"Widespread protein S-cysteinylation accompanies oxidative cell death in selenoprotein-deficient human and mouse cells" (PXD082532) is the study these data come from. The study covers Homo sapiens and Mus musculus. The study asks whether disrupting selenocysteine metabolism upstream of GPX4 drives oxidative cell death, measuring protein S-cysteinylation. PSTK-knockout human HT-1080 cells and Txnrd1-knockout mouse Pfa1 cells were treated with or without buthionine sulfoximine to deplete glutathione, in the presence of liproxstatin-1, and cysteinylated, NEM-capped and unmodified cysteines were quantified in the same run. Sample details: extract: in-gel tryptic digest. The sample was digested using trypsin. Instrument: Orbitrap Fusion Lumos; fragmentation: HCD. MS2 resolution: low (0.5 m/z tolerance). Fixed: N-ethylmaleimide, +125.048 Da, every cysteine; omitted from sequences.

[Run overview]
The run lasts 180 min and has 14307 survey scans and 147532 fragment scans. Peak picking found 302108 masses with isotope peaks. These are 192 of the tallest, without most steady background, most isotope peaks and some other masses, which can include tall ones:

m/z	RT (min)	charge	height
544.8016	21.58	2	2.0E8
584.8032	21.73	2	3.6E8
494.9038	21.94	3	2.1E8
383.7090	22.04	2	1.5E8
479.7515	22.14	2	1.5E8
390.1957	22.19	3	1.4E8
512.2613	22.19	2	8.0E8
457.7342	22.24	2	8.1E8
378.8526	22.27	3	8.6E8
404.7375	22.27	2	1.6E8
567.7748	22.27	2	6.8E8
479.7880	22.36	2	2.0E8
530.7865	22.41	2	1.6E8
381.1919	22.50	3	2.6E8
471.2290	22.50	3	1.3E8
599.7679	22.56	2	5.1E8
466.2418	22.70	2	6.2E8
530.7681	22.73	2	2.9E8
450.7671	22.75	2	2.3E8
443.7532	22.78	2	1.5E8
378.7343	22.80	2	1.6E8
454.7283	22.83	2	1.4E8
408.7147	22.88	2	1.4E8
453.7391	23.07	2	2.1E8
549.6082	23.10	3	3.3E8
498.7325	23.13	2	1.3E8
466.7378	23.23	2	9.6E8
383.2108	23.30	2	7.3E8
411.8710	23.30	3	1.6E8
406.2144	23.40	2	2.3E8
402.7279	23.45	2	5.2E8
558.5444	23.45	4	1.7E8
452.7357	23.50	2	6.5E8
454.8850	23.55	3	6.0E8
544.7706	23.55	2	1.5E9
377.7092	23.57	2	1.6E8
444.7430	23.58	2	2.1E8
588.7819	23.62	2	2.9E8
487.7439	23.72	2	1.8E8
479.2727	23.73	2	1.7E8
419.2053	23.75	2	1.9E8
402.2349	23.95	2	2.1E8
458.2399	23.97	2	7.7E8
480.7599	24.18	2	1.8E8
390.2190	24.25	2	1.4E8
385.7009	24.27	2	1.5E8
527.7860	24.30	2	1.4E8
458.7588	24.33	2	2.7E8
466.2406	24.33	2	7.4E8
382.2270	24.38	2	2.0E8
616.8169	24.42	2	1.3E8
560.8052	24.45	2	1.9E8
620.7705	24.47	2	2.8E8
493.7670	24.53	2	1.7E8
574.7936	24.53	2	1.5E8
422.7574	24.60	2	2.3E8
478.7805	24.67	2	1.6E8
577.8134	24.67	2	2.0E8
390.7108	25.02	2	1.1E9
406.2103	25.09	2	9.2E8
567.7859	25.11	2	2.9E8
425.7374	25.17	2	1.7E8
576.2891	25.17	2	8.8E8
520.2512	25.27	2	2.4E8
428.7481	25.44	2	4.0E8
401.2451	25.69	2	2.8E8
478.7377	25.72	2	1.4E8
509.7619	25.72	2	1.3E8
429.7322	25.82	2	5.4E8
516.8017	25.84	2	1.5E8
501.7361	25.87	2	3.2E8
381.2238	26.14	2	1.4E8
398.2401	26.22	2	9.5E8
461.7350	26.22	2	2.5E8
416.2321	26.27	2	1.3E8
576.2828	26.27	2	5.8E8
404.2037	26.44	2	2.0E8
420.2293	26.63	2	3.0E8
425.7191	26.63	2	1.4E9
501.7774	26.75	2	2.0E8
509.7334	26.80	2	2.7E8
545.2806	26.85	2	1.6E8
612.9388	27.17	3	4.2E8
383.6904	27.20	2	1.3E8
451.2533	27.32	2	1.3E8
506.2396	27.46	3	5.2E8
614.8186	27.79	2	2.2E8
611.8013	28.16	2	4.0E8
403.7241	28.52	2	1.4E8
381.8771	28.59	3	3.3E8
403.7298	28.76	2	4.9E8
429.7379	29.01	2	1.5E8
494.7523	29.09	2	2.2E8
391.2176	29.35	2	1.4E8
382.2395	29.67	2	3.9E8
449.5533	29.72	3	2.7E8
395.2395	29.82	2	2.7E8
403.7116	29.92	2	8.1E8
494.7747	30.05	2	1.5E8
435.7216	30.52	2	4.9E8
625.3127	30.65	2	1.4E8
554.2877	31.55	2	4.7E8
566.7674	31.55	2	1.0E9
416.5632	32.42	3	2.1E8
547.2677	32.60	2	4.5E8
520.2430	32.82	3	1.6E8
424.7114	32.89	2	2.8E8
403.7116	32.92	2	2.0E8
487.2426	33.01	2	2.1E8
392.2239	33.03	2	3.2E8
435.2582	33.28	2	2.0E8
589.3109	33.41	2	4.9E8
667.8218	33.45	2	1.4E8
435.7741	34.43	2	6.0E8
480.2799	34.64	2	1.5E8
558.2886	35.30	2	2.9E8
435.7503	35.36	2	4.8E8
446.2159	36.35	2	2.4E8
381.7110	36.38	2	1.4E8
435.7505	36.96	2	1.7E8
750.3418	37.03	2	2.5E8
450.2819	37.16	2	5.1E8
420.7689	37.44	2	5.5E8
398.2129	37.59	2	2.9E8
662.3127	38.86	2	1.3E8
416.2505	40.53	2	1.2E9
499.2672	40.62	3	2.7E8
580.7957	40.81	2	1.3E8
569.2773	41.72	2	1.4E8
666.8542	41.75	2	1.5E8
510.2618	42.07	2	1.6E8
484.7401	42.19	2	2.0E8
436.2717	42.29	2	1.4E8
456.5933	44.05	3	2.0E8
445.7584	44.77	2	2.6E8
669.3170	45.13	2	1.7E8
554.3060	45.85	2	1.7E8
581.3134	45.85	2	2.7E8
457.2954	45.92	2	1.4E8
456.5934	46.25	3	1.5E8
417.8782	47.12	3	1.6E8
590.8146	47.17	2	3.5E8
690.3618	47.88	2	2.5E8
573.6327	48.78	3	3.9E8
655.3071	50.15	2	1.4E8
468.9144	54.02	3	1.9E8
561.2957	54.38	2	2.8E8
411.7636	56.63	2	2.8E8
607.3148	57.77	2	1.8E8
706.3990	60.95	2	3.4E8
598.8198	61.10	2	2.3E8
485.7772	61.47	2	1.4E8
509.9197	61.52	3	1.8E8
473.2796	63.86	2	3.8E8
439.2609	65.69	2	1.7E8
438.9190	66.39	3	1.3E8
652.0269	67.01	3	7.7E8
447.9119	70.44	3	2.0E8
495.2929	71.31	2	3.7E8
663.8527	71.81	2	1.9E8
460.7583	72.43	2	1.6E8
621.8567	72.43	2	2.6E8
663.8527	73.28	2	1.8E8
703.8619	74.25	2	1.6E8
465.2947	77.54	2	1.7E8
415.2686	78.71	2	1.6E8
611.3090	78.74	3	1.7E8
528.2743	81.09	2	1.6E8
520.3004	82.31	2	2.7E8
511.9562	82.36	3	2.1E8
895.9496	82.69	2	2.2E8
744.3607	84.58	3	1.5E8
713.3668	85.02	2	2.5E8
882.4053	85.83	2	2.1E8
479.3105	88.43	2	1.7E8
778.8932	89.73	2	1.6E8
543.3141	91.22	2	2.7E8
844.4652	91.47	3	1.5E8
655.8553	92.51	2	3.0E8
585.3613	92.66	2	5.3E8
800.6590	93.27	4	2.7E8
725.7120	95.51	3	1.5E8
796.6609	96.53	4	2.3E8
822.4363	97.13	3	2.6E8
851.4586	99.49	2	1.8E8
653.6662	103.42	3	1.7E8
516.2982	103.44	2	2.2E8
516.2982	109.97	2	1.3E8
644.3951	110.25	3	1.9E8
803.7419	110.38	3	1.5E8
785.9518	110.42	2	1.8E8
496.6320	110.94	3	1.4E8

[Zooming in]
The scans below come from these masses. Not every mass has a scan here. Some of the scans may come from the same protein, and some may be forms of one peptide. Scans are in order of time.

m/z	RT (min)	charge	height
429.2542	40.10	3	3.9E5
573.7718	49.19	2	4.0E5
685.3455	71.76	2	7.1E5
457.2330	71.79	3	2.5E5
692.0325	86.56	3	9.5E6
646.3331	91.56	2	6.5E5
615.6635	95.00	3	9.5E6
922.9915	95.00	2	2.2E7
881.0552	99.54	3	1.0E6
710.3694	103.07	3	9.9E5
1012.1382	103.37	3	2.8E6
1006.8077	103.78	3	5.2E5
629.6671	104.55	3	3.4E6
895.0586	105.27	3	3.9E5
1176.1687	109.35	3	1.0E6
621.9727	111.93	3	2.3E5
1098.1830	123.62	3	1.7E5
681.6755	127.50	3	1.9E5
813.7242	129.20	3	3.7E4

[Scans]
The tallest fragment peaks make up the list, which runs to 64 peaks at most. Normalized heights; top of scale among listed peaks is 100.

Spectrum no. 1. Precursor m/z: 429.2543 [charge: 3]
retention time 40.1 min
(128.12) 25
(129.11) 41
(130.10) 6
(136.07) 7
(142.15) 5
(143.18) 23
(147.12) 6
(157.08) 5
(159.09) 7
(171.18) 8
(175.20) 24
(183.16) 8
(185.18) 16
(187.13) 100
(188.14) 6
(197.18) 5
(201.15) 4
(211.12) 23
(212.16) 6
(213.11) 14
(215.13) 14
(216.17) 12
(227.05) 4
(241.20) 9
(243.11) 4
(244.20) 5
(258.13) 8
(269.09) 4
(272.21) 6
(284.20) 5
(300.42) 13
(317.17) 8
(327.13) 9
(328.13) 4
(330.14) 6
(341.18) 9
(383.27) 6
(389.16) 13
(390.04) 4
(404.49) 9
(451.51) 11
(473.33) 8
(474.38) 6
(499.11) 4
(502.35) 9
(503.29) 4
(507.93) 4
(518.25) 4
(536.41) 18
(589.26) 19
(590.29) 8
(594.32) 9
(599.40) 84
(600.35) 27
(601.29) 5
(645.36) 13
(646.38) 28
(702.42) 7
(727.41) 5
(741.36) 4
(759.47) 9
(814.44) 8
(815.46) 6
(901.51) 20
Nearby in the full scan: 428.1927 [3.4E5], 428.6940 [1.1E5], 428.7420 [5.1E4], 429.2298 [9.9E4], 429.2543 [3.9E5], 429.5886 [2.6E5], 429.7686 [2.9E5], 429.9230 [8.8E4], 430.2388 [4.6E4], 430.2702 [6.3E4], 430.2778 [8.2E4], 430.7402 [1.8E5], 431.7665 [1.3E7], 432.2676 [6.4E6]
Match: TLGLSSKPIVDR
Conf.: very strong
From: Synaptojanin-2 (SYNJ2, O15056, Homo sapiens)
Fragment matches: 157.08: y1-18 | 175.20: y1 | 187.13: a2 | 197.18: b2-18 | 215.13: b2 | 244.20: a3 | 300.42: y5^2+ | 389.16: y3 | 390.04: y3 isotope | 451.51: y8^2+ | 502.35: y4 | 507.93: y9^2+ | 536.41: y10^2+ | 599.40: y5 | 600.35: y5 isotope | 727.41: y6 | 814.44: y7 | 901.51: y8

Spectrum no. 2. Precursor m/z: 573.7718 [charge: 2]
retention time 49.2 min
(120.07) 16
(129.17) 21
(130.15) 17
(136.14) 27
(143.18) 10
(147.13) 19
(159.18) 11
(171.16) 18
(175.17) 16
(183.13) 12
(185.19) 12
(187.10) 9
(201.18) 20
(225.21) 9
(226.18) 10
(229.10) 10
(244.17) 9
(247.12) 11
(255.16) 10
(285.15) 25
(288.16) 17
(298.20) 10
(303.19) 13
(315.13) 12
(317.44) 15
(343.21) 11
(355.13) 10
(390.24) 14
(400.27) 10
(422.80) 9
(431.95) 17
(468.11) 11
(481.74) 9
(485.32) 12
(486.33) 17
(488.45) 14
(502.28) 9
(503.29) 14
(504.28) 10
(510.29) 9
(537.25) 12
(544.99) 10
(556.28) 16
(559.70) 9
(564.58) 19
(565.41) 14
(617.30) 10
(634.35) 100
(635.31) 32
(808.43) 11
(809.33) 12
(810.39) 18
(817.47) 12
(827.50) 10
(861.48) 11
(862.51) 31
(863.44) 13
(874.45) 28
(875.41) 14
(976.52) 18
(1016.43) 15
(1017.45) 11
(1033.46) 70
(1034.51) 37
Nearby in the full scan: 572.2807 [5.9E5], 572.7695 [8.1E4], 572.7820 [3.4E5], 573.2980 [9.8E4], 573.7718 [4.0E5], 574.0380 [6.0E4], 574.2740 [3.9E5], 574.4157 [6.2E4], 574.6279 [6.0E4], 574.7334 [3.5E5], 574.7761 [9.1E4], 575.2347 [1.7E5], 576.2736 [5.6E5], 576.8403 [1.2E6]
Match: IGNCPFSQR
Conf.: very strong
From: Chloride intracellular channel protein 1 (CLIC1, O00299, Homo sapiens) (or a close relative)
Fragment matches: 120.07: imm. F | 143.18: a2 | 171.16: b2 | 175.17: y1 | 285.15: b3 | 303.19: y2 | 390.24: y3 | 431.95: y6^2+ | 537.25: y4 | 617.30: y5-17 | 634.35: y5 | 635.31: y5 isotope | 862.51: y6 | 863.44: y6 isotope | 976.52: y7 | 1016.43: y8-17 | 1017.45: y8-17 isotope | 1033.46: y8 | 1034.51: y8 isotope

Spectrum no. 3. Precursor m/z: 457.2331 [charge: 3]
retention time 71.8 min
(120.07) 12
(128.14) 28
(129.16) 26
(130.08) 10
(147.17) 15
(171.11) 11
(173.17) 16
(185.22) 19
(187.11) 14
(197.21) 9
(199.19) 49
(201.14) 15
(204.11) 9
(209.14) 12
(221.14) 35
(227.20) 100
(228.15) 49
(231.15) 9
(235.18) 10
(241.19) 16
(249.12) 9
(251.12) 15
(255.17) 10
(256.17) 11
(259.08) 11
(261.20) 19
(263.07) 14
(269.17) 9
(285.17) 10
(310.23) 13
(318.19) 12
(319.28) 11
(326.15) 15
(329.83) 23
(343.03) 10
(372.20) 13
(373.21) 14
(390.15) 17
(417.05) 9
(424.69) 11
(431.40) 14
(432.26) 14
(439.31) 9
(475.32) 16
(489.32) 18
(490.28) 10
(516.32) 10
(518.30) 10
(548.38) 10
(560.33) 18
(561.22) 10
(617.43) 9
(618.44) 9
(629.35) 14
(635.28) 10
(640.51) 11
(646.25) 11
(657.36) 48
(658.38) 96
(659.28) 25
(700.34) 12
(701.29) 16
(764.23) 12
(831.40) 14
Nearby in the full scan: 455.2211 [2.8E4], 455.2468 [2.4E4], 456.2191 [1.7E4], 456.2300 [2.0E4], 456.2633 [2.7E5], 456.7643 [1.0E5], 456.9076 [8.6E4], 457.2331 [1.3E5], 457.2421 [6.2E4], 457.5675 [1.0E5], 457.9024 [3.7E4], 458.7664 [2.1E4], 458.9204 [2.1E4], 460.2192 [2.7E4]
Match: LLTFMGM[Oxidation]AVENK
Conf.: strong
Close rivals: LLTFM[Oxidation]GMAVENK - very weak
Positional isomers that this scan does not fully resolve.
From: Eukaryotic translation initiation factor 3 subunit M (EIF3M, Q7L2H7, Homo sapiens)
Fragment matches (best match): 120.07: imm. F | 147.17: y1 | 199.19: a2 | 227.20: b2 | 261.20: y2 | 310.23: b3-18 | 372.20: y3-18 | 373.21: y3-17 | 390.15: y3 | 475.32: b4 | 489.32: y4 | 560.33: y5

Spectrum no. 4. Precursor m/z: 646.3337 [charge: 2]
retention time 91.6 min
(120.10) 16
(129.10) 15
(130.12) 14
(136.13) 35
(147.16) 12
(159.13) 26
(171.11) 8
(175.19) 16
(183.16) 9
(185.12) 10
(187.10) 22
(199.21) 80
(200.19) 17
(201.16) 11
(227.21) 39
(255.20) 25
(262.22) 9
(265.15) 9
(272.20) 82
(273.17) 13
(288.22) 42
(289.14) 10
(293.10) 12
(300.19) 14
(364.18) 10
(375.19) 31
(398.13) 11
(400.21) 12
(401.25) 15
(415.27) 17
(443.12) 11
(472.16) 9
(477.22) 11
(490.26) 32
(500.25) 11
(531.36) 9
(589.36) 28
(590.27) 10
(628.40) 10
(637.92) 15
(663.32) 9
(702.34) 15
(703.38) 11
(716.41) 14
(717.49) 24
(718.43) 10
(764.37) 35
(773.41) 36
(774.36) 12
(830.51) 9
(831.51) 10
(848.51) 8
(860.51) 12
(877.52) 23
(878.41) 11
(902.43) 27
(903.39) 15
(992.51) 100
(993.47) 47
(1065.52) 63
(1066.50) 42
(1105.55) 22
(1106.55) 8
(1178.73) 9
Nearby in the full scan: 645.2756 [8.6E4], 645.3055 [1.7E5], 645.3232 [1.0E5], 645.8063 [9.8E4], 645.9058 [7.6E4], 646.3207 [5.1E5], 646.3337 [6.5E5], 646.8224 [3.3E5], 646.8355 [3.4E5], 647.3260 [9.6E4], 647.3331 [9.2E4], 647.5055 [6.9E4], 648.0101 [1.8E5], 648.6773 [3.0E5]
Match: LLYEALVDCK
Conf.: very strong
From: Eukaryotic translation initiation factor 3 subunit M (EIF3M, Q7L2H7, Homo sapiens)
Fragment matches: 129.10: y1-18 | 136.13: imm. Y | 147.16: y1 | 199.21: a2 | 227.21: b2 | 375.19: y2 | 490.26: y3 | 589.36: y4 | 702.34: y5 | 773.41: y6 | 774.36: y6 isotope | 902.43: y7 | 903.39: y7 isotope | 1065.52: y8 | 1066.50: y8 isotope | 1178.73: y9

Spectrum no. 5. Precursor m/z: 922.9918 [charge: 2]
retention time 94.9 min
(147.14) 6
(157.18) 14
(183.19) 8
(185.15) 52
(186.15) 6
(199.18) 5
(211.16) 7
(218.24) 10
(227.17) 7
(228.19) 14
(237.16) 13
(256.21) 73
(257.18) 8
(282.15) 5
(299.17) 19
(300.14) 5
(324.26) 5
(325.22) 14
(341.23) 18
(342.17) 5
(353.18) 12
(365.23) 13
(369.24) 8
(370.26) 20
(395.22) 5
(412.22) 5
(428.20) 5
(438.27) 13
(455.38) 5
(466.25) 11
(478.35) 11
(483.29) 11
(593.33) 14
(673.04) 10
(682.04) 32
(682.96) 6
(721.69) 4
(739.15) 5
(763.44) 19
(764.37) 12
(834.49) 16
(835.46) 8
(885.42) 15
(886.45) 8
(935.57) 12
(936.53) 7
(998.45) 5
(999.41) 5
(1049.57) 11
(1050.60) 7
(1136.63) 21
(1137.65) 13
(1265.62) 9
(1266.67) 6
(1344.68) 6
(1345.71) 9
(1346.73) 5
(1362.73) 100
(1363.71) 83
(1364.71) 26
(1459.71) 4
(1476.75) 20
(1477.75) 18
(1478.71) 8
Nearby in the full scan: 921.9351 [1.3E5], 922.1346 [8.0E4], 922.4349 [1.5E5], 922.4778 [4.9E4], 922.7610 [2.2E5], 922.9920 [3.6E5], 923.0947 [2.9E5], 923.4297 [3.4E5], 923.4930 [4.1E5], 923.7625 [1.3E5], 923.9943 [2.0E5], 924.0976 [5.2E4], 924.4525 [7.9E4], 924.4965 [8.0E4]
Match: LAALNPESNTAGLDIFAK
Conf.: very strong
From: Chloride intracellular channel protein 1 (CLIC1, O00299, Homo sapiens)
Fragment matches: 147.14: y1 | 157.18: a2 | 185.15: b2 | 218.24: y2 | 228.19: a3 | 256.21: b3 | 341.23: a4 | 365.23: y3 | 369.24: b4 | 455.38: a5 | 466.25: b5-17 | 478.35: y4 | 483.29: b5 | 593.33: y5 | 673.04: y13-18^2+ | 682.04: y13^2+ | 739.15: y14^2+ | 763.44: y7 | 764.37: y7 isotope | 834.49: y8 | 835.46: y8 isotope | 935.57: y9 | 936.53: y9 isotope | 1049.57: y10 | 1050.60: y10 isotope | 1136.63: y11 | 1137.65: y11 isotope | 1265.62: y12 | 1266.67: y12 isotope | 1344.68: y13-18 | 1345.71: y13-17 | 1346.73: y13-17 isotope | 1362.73: y13 | 1363.71: y13 isotope | 1459.71: y14-17 | 1476.75: y14 | 1477.75: y14 isotope

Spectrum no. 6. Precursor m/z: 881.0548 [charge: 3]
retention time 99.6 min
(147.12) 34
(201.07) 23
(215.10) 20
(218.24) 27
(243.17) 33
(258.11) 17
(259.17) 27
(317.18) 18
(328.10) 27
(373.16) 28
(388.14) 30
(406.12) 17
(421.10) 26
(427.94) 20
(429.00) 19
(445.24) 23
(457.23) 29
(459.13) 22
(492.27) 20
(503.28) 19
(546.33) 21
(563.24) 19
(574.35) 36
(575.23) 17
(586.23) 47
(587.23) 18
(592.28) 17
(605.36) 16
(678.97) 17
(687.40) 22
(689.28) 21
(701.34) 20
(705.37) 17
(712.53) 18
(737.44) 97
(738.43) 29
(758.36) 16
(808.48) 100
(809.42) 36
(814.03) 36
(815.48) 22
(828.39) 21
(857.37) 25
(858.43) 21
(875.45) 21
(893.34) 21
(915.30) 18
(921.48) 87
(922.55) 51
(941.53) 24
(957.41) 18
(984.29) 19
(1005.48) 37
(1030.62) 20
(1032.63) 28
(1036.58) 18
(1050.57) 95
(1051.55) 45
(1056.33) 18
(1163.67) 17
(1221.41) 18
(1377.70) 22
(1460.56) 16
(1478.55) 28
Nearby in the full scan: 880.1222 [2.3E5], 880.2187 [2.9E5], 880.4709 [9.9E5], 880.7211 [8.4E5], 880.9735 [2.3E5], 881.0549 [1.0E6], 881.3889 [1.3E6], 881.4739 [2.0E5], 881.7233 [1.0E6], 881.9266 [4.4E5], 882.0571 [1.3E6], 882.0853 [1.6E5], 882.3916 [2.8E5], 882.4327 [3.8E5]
Match: EEFASTCPDDEEIELAYEQVAK
Conf.: very strong
From: Chloride intracellular channel protein 1 (CLIC1, O00299, Homo sapiens)
Fragment matches: 147.12: y1 | 218.24: y2 | 259.17: b2 | 317.18: y3 | 388.14: b3-18 | 406.12: b3 | 445.24: y4 | 459.13: b4-18 | 546.33: b5-18 | 574.35: y5 | 575.23: y5 isotope | 737.44: y6 | 738.43: y6 isotope | 808.48: y7 | 809.42: y7 isotope | 893.34: b7 | 921.48: y8 | 922.55: y8 isotope | 1030.62: y17-18^2+ | 1032.63: y9-18 | 1050.57: y9 | 1051.55: y9 isotope | 1163.67: y10 | 1460.56: b12-18 | 1478.55: b12

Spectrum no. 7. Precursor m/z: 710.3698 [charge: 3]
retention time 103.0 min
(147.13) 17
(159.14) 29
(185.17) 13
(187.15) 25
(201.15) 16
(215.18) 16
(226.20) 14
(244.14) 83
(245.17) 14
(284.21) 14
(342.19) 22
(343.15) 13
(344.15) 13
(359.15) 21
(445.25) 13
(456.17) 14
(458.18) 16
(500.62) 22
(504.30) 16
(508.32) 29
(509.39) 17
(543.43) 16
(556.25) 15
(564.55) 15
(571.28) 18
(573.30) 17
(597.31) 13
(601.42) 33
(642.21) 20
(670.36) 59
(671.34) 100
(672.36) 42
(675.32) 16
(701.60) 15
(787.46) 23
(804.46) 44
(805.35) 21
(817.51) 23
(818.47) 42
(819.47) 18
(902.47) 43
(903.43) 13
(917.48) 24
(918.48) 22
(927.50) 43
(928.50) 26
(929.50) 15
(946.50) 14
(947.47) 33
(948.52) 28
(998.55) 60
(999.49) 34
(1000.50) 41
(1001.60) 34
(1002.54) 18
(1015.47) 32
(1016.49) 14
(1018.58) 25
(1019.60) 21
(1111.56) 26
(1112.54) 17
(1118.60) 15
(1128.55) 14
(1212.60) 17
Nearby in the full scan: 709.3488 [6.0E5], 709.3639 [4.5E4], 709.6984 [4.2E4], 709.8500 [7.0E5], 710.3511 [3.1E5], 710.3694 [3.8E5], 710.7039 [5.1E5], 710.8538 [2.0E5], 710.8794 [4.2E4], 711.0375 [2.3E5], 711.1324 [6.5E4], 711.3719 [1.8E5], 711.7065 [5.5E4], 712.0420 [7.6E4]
Match: KFLDGNELTLADCNLLPK
Conf.: very strong
From: Chloride intracellular channel protein 1 (CLIC1, O00299, Homo sapiens)
Fragment matches: 147.13: y1 | 226.20: y2-18 | 244.14: y2 | 504.30: b4 | 556.25: y9^2+ | 675.32: b6 | 804.46: b7 | 805.35: b7 isotope | 917.48: b8 | 927.50: y7 | 928.50: y7 isotope | 998.55: y8 | 999.49: y8 isotope | 1018.58: b9 | 1111.56: y9 | 1112.54: y9 isotope | 1212.60: y10

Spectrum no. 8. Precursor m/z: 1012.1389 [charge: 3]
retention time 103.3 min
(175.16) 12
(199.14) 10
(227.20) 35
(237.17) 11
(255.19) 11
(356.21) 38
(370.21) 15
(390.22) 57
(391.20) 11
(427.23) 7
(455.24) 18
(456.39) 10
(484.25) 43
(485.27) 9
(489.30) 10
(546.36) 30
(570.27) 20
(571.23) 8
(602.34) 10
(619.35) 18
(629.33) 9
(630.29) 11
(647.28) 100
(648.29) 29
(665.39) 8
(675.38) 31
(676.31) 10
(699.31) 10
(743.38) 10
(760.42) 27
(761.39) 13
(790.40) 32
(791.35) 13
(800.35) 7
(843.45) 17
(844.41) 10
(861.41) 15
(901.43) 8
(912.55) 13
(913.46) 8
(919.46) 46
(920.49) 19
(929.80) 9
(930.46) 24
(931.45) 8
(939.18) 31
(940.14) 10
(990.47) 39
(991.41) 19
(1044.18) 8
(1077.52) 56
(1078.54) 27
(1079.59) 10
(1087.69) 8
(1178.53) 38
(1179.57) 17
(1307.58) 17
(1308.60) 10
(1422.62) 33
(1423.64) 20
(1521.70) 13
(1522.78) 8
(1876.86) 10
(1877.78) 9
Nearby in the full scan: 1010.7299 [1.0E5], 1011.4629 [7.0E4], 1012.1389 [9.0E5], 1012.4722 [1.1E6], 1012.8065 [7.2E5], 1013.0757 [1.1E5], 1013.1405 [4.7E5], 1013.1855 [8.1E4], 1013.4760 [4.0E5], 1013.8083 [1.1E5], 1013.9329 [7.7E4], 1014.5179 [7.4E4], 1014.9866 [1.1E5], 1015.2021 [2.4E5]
Match: [Acetyl]-VLDNYLTSPLPEEVDETSAEDEGVSQR
Conf.: moderate
From: Chloride intracellular channel protein 1 (CLIC1, O00299, Homo sapiens), if the peptide is right
Fragment matches: 175.16: y1 | 227.20: a2 | 237.17: b2-18 | 255.19: b2 | 370.21: b3 | 390.22: y3 | 391.20: y3 isotope | 484.25: b4 | 485.27: b4 isotope | 489.30: y4 | 546.36: y5 | 619.35: a5 | 629.33: b5-18 | 630.29: b5-17 | 647.28: b5 | 648.29: b5 isotope | 675.38: y6 | 676.31: y6 isotope | 743.38: b6-17 | 760.42: b6 | 790.40: y7 | 791.35: y7 isotope | 843.45: b7-18 | 861.41: b7 | 901.43: y8-18 | 919.46: y8 | 920.49: y8 isotope | 939.18: y17^2+ | 990.47: y9 | 991.41: y9 isotope | 1044.18: y19^2+ | 1077.52: y10 | 1078.54: y10 isotope | 1087.69: y20^2+ | 1178.53: y11 | 1179.57: y11 isotope | 1307.58: y12 | 1308.60: y12 isotope | 1422.62: y13 | 1423.64: y13 isotope | 1521.70: y14 | 1522.78: y14 isotope | 1876.86: y17 | 1877.78: y17 isotope

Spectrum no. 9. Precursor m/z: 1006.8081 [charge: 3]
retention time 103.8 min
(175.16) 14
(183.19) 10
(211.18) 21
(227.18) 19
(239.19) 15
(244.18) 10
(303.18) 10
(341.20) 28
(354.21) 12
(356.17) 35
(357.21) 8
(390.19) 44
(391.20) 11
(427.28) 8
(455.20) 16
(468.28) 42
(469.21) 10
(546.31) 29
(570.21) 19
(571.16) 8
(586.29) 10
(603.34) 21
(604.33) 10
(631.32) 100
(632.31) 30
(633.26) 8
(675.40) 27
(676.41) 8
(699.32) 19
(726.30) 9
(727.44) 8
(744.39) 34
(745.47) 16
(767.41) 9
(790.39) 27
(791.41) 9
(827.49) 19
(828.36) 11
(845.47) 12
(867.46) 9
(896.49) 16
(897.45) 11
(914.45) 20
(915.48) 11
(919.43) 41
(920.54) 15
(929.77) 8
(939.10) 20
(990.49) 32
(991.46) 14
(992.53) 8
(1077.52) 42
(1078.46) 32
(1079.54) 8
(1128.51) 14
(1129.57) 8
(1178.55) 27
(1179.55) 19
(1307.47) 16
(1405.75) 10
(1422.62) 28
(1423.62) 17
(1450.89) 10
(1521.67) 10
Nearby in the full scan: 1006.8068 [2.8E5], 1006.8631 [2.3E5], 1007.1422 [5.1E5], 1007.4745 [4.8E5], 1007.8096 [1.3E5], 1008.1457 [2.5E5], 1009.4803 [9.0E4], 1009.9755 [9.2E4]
Match: [Delta:H(2)C(2)]-VLDNYLTSPLPEEVDETSAEDEGVSQR
Conf.: strong
From: Chloride intracellular channel protein 1 (CLIC1, O00299, Homo sapiens)
Fragment matches: 175.16: y1 | 211.18: a2 | 239.19: b2 | 303.18: y2 | 354.21: b3 | 390.19: y3 | 391.20: y3 isotope | 468.28: b4 | 469.21: b4 isotope | 546.31: y5 | 603.34: a5 | 631.32: b5 | 632.31: b5 isotope | 675.40: y6 | 676.41: y6 isotope | 744.39: b6 | 745.47: b6 isotope | 790.39: y7 | 791.41: y7 isotope | 827.49: b7-18 | 828.36: b7-18 isotope | 845.47: b7 | 914.45: b8-18 | 919.43: y8 | 920.54: y8 isotope | 939.10: y17^2+ | 990.49: y9 | 991.46: y9 isotope | 1077.52: y10 | 1078.46: y10 isotope | 1178.55: y11 | 1179.55: y11 isotope | 1307.47: y12 | 1422.62: y13 | 1423.62: y13 isotope | 1521.67: y14

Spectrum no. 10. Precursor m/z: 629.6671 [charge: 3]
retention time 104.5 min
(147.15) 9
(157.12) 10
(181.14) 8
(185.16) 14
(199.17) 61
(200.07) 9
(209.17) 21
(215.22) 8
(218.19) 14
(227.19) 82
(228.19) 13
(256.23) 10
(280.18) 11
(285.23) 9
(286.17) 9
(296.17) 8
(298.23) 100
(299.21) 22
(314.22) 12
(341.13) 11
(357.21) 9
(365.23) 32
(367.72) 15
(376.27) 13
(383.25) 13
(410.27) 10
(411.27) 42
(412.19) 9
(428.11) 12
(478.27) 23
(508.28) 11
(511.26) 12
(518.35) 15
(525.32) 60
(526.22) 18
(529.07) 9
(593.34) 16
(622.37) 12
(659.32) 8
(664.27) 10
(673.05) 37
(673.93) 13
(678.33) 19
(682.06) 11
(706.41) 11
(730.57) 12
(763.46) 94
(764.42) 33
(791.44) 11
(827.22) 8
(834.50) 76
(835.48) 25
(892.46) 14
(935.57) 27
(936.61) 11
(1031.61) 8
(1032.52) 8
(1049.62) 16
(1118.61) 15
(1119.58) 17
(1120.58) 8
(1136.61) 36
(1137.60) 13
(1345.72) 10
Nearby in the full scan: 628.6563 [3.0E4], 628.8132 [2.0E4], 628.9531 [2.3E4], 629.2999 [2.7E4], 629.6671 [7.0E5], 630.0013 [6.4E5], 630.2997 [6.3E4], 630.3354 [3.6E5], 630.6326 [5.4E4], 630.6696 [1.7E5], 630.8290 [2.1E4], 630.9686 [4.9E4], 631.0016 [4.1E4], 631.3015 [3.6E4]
Compared with scan 5, the neutral mass is about 42.01 Da heavier. The peaks in common include scan 5's y4, y5, y7, y8, y9, y10, y11 and y13^2+. Moved by the same mass: scan 5's b2 to 227.19, b3 to 298.23, b4 to 411.27.
Match: [Acetyl]-LAALNPESNTAGLDIFAK
Conf.: strong
From: Chloride intracellular channel protein 1 (CLIC1, O00299, Homo sapiens)
Fragment matches: 147.15: y1 | 199.17: a2 | 209.17: b2-18 | 218.19: y2 | 227.19: b2 | 280.18: b3-18 | 298.23: b3 | 365.23: y3 | 383.25: a4 | 411.27: b4 | 412.19: b4 isotope | 478.27: y4 | 508.28: b5-17 | 518.35: b10-18^2+ | 525.32: b5 or y10^2+ | 593.34: y5 | 622.37: b6 | 673.05: y13-18^2+ | 682.06: y13^2+ | 706.41: y6 | 763.46: y7 | 764.42: y7 isotope | 827.22: b16-17^2+ | 834.50: y8 | 935.57: y9 | 936.61: y9 isotope | 1031.61: y10-18 | 1049.62: y10 | 1118.61: y11-18 | 1119.58: y11-17 | 1120.58: y11-17 isotope | 1136.61: y11 | 1137.60: y11 isotope | 1345.72: y13-17

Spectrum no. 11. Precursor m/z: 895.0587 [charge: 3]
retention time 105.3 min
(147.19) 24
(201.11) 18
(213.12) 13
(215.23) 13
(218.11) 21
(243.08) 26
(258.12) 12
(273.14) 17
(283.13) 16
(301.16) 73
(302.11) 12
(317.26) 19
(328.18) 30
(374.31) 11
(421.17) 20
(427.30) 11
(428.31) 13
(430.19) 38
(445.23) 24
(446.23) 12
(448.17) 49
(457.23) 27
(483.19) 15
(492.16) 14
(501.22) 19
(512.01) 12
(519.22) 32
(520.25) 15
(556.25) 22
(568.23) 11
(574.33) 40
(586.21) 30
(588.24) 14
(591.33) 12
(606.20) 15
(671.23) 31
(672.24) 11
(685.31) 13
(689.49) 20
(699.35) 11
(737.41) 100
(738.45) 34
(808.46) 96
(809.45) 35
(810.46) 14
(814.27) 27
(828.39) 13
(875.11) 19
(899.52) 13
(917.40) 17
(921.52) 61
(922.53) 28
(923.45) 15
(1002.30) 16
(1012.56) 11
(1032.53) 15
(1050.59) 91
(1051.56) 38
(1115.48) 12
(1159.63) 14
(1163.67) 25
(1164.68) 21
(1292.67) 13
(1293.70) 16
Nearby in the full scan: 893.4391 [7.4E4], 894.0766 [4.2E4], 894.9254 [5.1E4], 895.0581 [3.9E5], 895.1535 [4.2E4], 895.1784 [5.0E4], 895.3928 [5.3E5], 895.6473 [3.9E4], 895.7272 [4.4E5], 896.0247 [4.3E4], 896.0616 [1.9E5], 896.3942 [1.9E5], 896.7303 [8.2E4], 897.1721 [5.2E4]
Relative to scan 6, this peptide measures about 42.01 Da heavier. Recurring here: scan 6's y3, y4, y5, y6, y7, y8, y9 and y10. Shifted by that mass: scan 6's b2 to 301.16, b3 to 448.17.
Match: [Acetyl]-EEFASTCPDDEEIELAYEQVAK
Conf.: moderate
From: Chloride intracellular channel protein 1 (CLIC1, O00299, Homo sapiens), if the peptide is right
Fragment matches: 147.19: y1 | 201.11: y2-17 | 218.11: y2 | 273.14: a2 | 283.13: b2-18 | 301.16: b2 | 317.26: y3 | 427.30: y4-18 | 428.31: y4-17 | 430.19: b3-18 | 445.23: y4 | 448.17: b3 | 501.22: b4-18 | 519.22: b4 | 574.33: y5 | 588.24: b5-18 | 606.20: b5 | 737.41: y6 | 738.45: y6 isotope | 808.46: y7 | 809.45: y7 isotope | 875.11: y15^2+ | 917.40: b7-18 | 921.52: y8 | 922.53: y8 isotope | 1032.53: y9-18 or b8 | 1050.59: y9 | 1051.56: y9 isotope | 1163.67: y10 | 1164.68: y10 isotope | 1292.67: y11

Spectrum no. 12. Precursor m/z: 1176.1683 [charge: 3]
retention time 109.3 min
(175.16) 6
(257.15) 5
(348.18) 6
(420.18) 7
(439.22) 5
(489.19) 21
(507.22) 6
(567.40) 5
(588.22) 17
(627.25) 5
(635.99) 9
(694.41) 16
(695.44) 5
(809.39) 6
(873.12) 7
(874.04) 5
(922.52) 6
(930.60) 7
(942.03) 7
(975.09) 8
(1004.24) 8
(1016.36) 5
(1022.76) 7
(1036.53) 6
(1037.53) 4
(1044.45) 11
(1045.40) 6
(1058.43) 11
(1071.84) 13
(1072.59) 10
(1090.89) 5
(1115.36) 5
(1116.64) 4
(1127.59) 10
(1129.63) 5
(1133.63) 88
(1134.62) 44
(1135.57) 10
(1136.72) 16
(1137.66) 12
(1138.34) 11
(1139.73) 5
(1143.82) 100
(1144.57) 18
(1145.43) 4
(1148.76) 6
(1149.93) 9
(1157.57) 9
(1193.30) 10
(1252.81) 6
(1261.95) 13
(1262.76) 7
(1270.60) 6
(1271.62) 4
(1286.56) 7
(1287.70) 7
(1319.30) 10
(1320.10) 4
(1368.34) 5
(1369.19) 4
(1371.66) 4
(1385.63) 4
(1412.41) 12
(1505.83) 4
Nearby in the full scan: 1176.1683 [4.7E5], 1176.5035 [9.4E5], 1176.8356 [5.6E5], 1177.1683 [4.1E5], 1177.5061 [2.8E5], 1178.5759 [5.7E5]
Match: no peptide assigned

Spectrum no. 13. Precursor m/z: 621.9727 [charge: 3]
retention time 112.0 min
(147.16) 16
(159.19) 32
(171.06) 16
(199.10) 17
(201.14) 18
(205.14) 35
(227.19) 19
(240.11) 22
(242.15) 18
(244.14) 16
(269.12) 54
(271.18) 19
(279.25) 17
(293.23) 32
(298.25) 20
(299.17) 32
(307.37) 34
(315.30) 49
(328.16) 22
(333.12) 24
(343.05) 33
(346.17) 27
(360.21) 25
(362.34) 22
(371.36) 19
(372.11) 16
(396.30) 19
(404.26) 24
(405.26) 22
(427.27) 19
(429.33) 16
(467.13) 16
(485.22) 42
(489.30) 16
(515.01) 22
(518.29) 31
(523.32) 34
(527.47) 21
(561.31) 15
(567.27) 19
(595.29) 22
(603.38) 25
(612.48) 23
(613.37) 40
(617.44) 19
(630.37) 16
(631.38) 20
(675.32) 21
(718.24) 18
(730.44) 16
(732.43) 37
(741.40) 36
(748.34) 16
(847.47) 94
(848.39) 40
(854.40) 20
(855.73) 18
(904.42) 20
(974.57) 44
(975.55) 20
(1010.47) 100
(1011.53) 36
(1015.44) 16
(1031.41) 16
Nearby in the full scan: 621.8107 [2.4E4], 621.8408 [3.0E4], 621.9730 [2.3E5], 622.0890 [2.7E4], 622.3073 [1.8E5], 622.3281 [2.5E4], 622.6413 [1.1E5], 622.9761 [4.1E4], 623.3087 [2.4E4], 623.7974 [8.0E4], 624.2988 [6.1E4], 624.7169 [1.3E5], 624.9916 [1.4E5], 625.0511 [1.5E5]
Match: [Acetyl]-QQWQQLYDTLNAWK
Conf.: strong
From: Eukaryotic translation initiation factor 3 subunit M (EIF3M, Q7L2H7, Homo sapiens)
Fragment matches: 147.16: y1 | 159.19: imm. W | 171.06: b1 | 271.18: a2 | 299.17: b2 | 315.30: y2-18 | 333.12: y2 | 404.26: y3 | 485.22: b3 | 518.29: y4 | 595.29: b4-18 | 613.37: b4 or y5-18 | 617.44: b9^2+ or y10-18^2+ | 631.38: y5 | 732.43: y6 | 741.40: b5 | 847.47: y7 or y13^2+ | 854.40: b6 | 1010.47: y8 | 1011.53: y8 isotope

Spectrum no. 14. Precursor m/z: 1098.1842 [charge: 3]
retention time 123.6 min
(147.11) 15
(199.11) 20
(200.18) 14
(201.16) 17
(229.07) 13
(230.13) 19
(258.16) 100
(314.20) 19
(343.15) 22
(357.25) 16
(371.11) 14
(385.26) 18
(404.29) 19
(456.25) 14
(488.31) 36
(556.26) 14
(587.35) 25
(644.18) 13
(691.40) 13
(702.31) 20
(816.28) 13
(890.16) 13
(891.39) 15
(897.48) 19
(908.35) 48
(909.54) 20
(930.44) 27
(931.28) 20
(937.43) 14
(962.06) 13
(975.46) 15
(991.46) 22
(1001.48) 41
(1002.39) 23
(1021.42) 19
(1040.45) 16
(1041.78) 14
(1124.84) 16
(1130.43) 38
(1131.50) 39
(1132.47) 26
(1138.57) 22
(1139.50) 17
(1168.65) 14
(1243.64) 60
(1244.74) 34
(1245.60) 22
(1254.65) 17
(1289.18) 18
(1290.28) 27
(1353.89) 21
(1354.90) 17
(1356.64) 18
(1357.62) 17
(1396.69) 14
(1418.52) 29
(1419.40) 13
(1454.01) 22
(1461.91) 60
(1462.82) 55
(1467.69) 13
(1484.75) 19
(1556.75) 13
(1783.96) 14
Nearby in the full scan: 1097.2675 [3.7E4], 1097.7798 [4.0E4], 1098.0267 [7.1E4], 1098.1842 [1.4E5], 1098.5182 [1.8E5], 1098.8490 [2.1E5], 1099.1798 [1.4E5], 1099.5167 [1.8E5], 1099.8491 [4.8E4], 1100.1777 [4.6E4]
Match: GAEISEENSEGGLHVDLAQIIEACDVCLK
Conf.: weak
Close rivals: GAELSEENSEGGLHVDLAQIIEACDVCLK - weak
Mass alone cannot separate the I and L versions.
From: Eukaryotic translation initiation factor 3 subunit M (EIF3M, Q7L2H7, Homo sapiens)
Fragment matches (best match): 147.11: y1 | 230.13: a3 | 258.16: b3 | 371.11: b4 | 488.31: y3 | 587.35: y4 or b6 | 702.31: y5 | 930.44: y6 | 931.28: y6 isotope | 1001.48: y7 | 1002.39: y7 isotope | 1130.43: y8 | 1243.64: y9 | 1244.74: y9 isotope | 1289.18: y22^2+ | 1353.89: y23^2+ or b25^2+ | 1356.64: y10 | 1357.62: y10 isotope | 1418.52: y24^2+ | 1461.91: y25^2+ | 1467.69: y11-17 | 1484.75: y11 | 1783.96: y14

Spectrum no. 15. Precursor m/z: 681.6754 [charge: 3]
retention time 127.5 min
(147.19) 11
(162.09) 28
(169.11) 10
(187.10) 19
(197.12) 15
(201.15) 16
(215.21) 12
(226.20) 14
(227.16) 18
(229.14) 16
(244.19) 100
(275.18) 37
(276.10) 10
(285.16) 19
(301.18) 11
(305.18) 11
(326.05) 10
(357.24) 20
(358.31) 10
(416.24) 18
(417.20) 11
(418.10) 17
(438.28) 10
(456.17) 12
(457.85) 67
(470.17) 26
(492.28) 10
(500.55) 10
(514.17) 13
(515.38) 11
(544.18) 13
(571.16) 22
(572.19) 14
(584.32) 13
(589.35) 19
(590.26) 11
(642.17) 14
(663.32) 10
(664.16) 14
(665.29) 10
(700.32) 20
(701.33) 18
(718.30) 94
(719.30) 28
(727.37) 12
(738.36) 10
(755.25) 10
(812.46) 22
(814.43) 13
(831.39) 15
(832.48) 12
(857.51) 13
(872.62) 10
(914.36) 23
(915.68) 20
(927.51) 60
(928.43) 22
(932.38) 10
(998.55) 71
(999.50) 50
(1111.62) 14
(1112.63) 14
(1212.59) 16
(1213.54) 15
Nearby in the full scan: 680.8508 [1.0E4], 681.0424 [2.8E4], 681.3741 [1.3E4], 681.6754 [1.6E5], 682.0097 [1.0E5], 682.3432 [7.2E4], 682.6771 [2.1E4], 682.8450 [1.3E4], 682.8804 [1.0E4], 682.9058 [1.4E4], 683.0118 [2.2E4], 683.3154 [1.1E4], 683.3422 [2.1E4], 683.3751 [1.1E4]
Relative to scan 7, this peptide measures about 86.08 Da lighter. The peaks in common include that scan's y1, y2, y7, y8, y9 and y10. Shifted by that mass: that scan's b6 to 589.35 (b5 here), b7 to 718.30 (b6 here), b8 to 831.39 (b7 here), b9 to 932.38 (b8 here).
Match: [Acetyl]-FLDGNELTLADCNLLPK
Conf.: weak
From: Chloride intracellular channel protein 1 (CLIC1, O00299, Homo sapiens), if the peptide is right
Fragment matches: 147.19: y1 | 162.09: a1 | 226.20: y2-18 | 227.16: y2-17 | 244.19: y2 | 275.18: a2 | 285.16: b2-18 | 357.24: y3 | 457.85: b8-18^2+ | 584.32: y5 | 589.35: b5 | 663.32: y11^2+ | 700.32: b6-18 | 718.30: b6 | 719.30: b6 isotope | 812.46: y6 | 814.43: b7-17 | 831.39: b7 | 927.51: y7 | 928.43: y7 isotope | 932.38: b8 | 998.55: y8 | 999.50: y8 isotope | 1111.62: y9 | 1212.59: y10 | 1213.54: y10 isotope

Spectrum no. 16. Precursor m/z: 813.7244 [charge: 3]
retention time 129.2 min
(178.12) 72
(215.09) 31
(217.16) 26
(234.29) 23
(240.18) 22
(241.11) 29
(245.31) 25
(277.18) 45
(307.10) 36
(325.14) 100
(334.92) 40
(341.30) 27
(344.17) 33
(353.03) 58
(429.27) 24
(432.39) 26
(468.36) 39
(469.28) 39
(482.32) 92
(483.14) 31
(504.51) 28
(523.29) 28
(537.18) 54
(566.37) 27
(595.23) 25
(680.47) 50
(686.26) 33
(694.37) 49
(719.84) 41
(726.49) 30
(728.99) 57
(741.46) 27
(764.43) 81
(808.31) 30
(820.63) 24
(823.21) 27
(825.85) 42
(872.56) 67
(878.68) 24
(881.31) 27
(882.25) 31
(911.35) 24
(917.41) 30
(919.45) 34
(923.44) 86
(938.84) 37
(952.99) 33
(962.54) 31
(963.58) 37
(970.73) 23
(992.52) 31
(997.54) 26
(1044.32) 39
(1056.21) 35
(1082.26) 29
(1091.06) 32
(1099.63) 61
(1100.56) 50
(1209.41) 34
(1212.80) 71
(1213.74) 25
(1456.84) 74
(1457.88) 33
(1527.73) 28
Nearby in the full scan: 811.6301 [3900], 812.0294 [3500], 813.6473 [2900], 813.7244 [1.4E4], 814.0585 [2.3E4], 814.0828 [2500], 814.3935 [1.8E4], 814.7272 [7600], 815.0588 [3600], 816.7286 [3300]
Match: [Acetyl]-YFEITSEAPFLHYLSMFSSK
Conf.: strong
From: Coronin-1A (CORO1A, P31146, Homo sapiens)
Fragment matches: 178.12: a1 | 217.16: y2-17 | 234.29: y2 | 468.36: y4 | 482.32: b3 | 483.14: b3 isotope | 595.23: b4 | 680.47: y11^2+ | 728.99: y12^2+ | 764.43: y13^2+ | 872.56: y15^2+ | 923.44: y16^2+ | 962.54: y8 | 970.73: y17-18^2+ | 1044.32: y18^2+ | 1099.63: y9 | 1100.56: y9 isotope | 1212.80: y10 | 1213.74: y10 isotope | 1456.84: y12 | 1457.88: y12 isotope | 1527.73: y13

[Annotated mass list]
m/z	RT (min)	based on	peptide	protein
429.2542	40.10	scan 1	TLGLSSKPIVDR	SYNJ2
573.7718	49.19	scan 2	IGNCPFSQR	CLIC1 (or a close relative)
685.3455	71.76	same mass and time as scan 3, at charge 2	LLTFMGM[Oxidation]AVENK (site uncertain)	EIF3M
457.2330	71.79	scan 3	LLTFMGM[Oxidation]AVENK (site uncertain)	EIF3M
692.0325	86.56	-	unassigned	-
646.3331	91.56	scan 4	LLYEALVDCK	EIF3M
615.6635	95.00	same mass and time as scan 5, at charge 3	LAALNPESNTAGLDIFAK	CLIC1
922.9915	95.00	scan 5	LAALNPESNTAGLDIFAK	CLIC1
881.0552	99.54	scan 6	EEFASTCPDDEEIELAYEQVAK	CLIC1
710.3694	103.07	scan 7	KFLDGNELTLADCNLLPK	CLIC1
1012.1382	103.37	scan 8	[Acetyl]-VLDNYLTSPLPEEVDETSAEDEGVSQR (uncertain)	CLIC1, if the peptide is right
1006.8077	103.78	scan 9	[Delta:H(2)C(2)]-VLDNYLTSPLPEEVDETSAEDEGVSQR	CLIC1
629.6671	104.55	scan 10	[Acetyl]-LAALNPESNTAGLDIFAK	CLIC1
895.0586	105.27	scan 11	[Acetyl]-EEFASTCPDDEEIELAYEQVAK (uncertain)	CLIC1, if the peptide is right
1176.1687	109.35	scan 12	unassigned	-
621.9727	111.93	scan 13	[Acetyl]-QQWQQLYDTLNAWK	EIF3M
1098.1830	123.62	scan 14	GAEISEENSEGGLHVDLAQIIEACDVCLK (I or L uncertain)	EIF3M
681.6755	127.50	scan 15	[Acetyl]-FLDGNELTLADCNLLPK (uncertain)	CLIC1, if the peptide is right
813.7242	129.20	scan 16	[Acetyl]-YFEITSEAPFLHYLSMFSSK	CORO1A

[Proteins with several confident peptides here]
- Scans 2, 5, 6, 7, 9 and 10: 5 peptides of Chloride intracellular channel protein 1 (CLIC1, O00299, Homo sapiens). These scans cover residues 21-29, 96-113, 139-183 and 217-238 of its 241 residues. 1 of the peptides could also come from a close relative. Scans 8, 11 and 15 may belong here too.
- Scans 3, 4, 13 and 14: 4 peptides of Eukaryotic translation initiation factor 3 subunit M (EIF3M, Q7L2H7, Homo sapiens). These scans cover residues 26-54, 167-176, 279-290 and 345-358 of its 374 residues.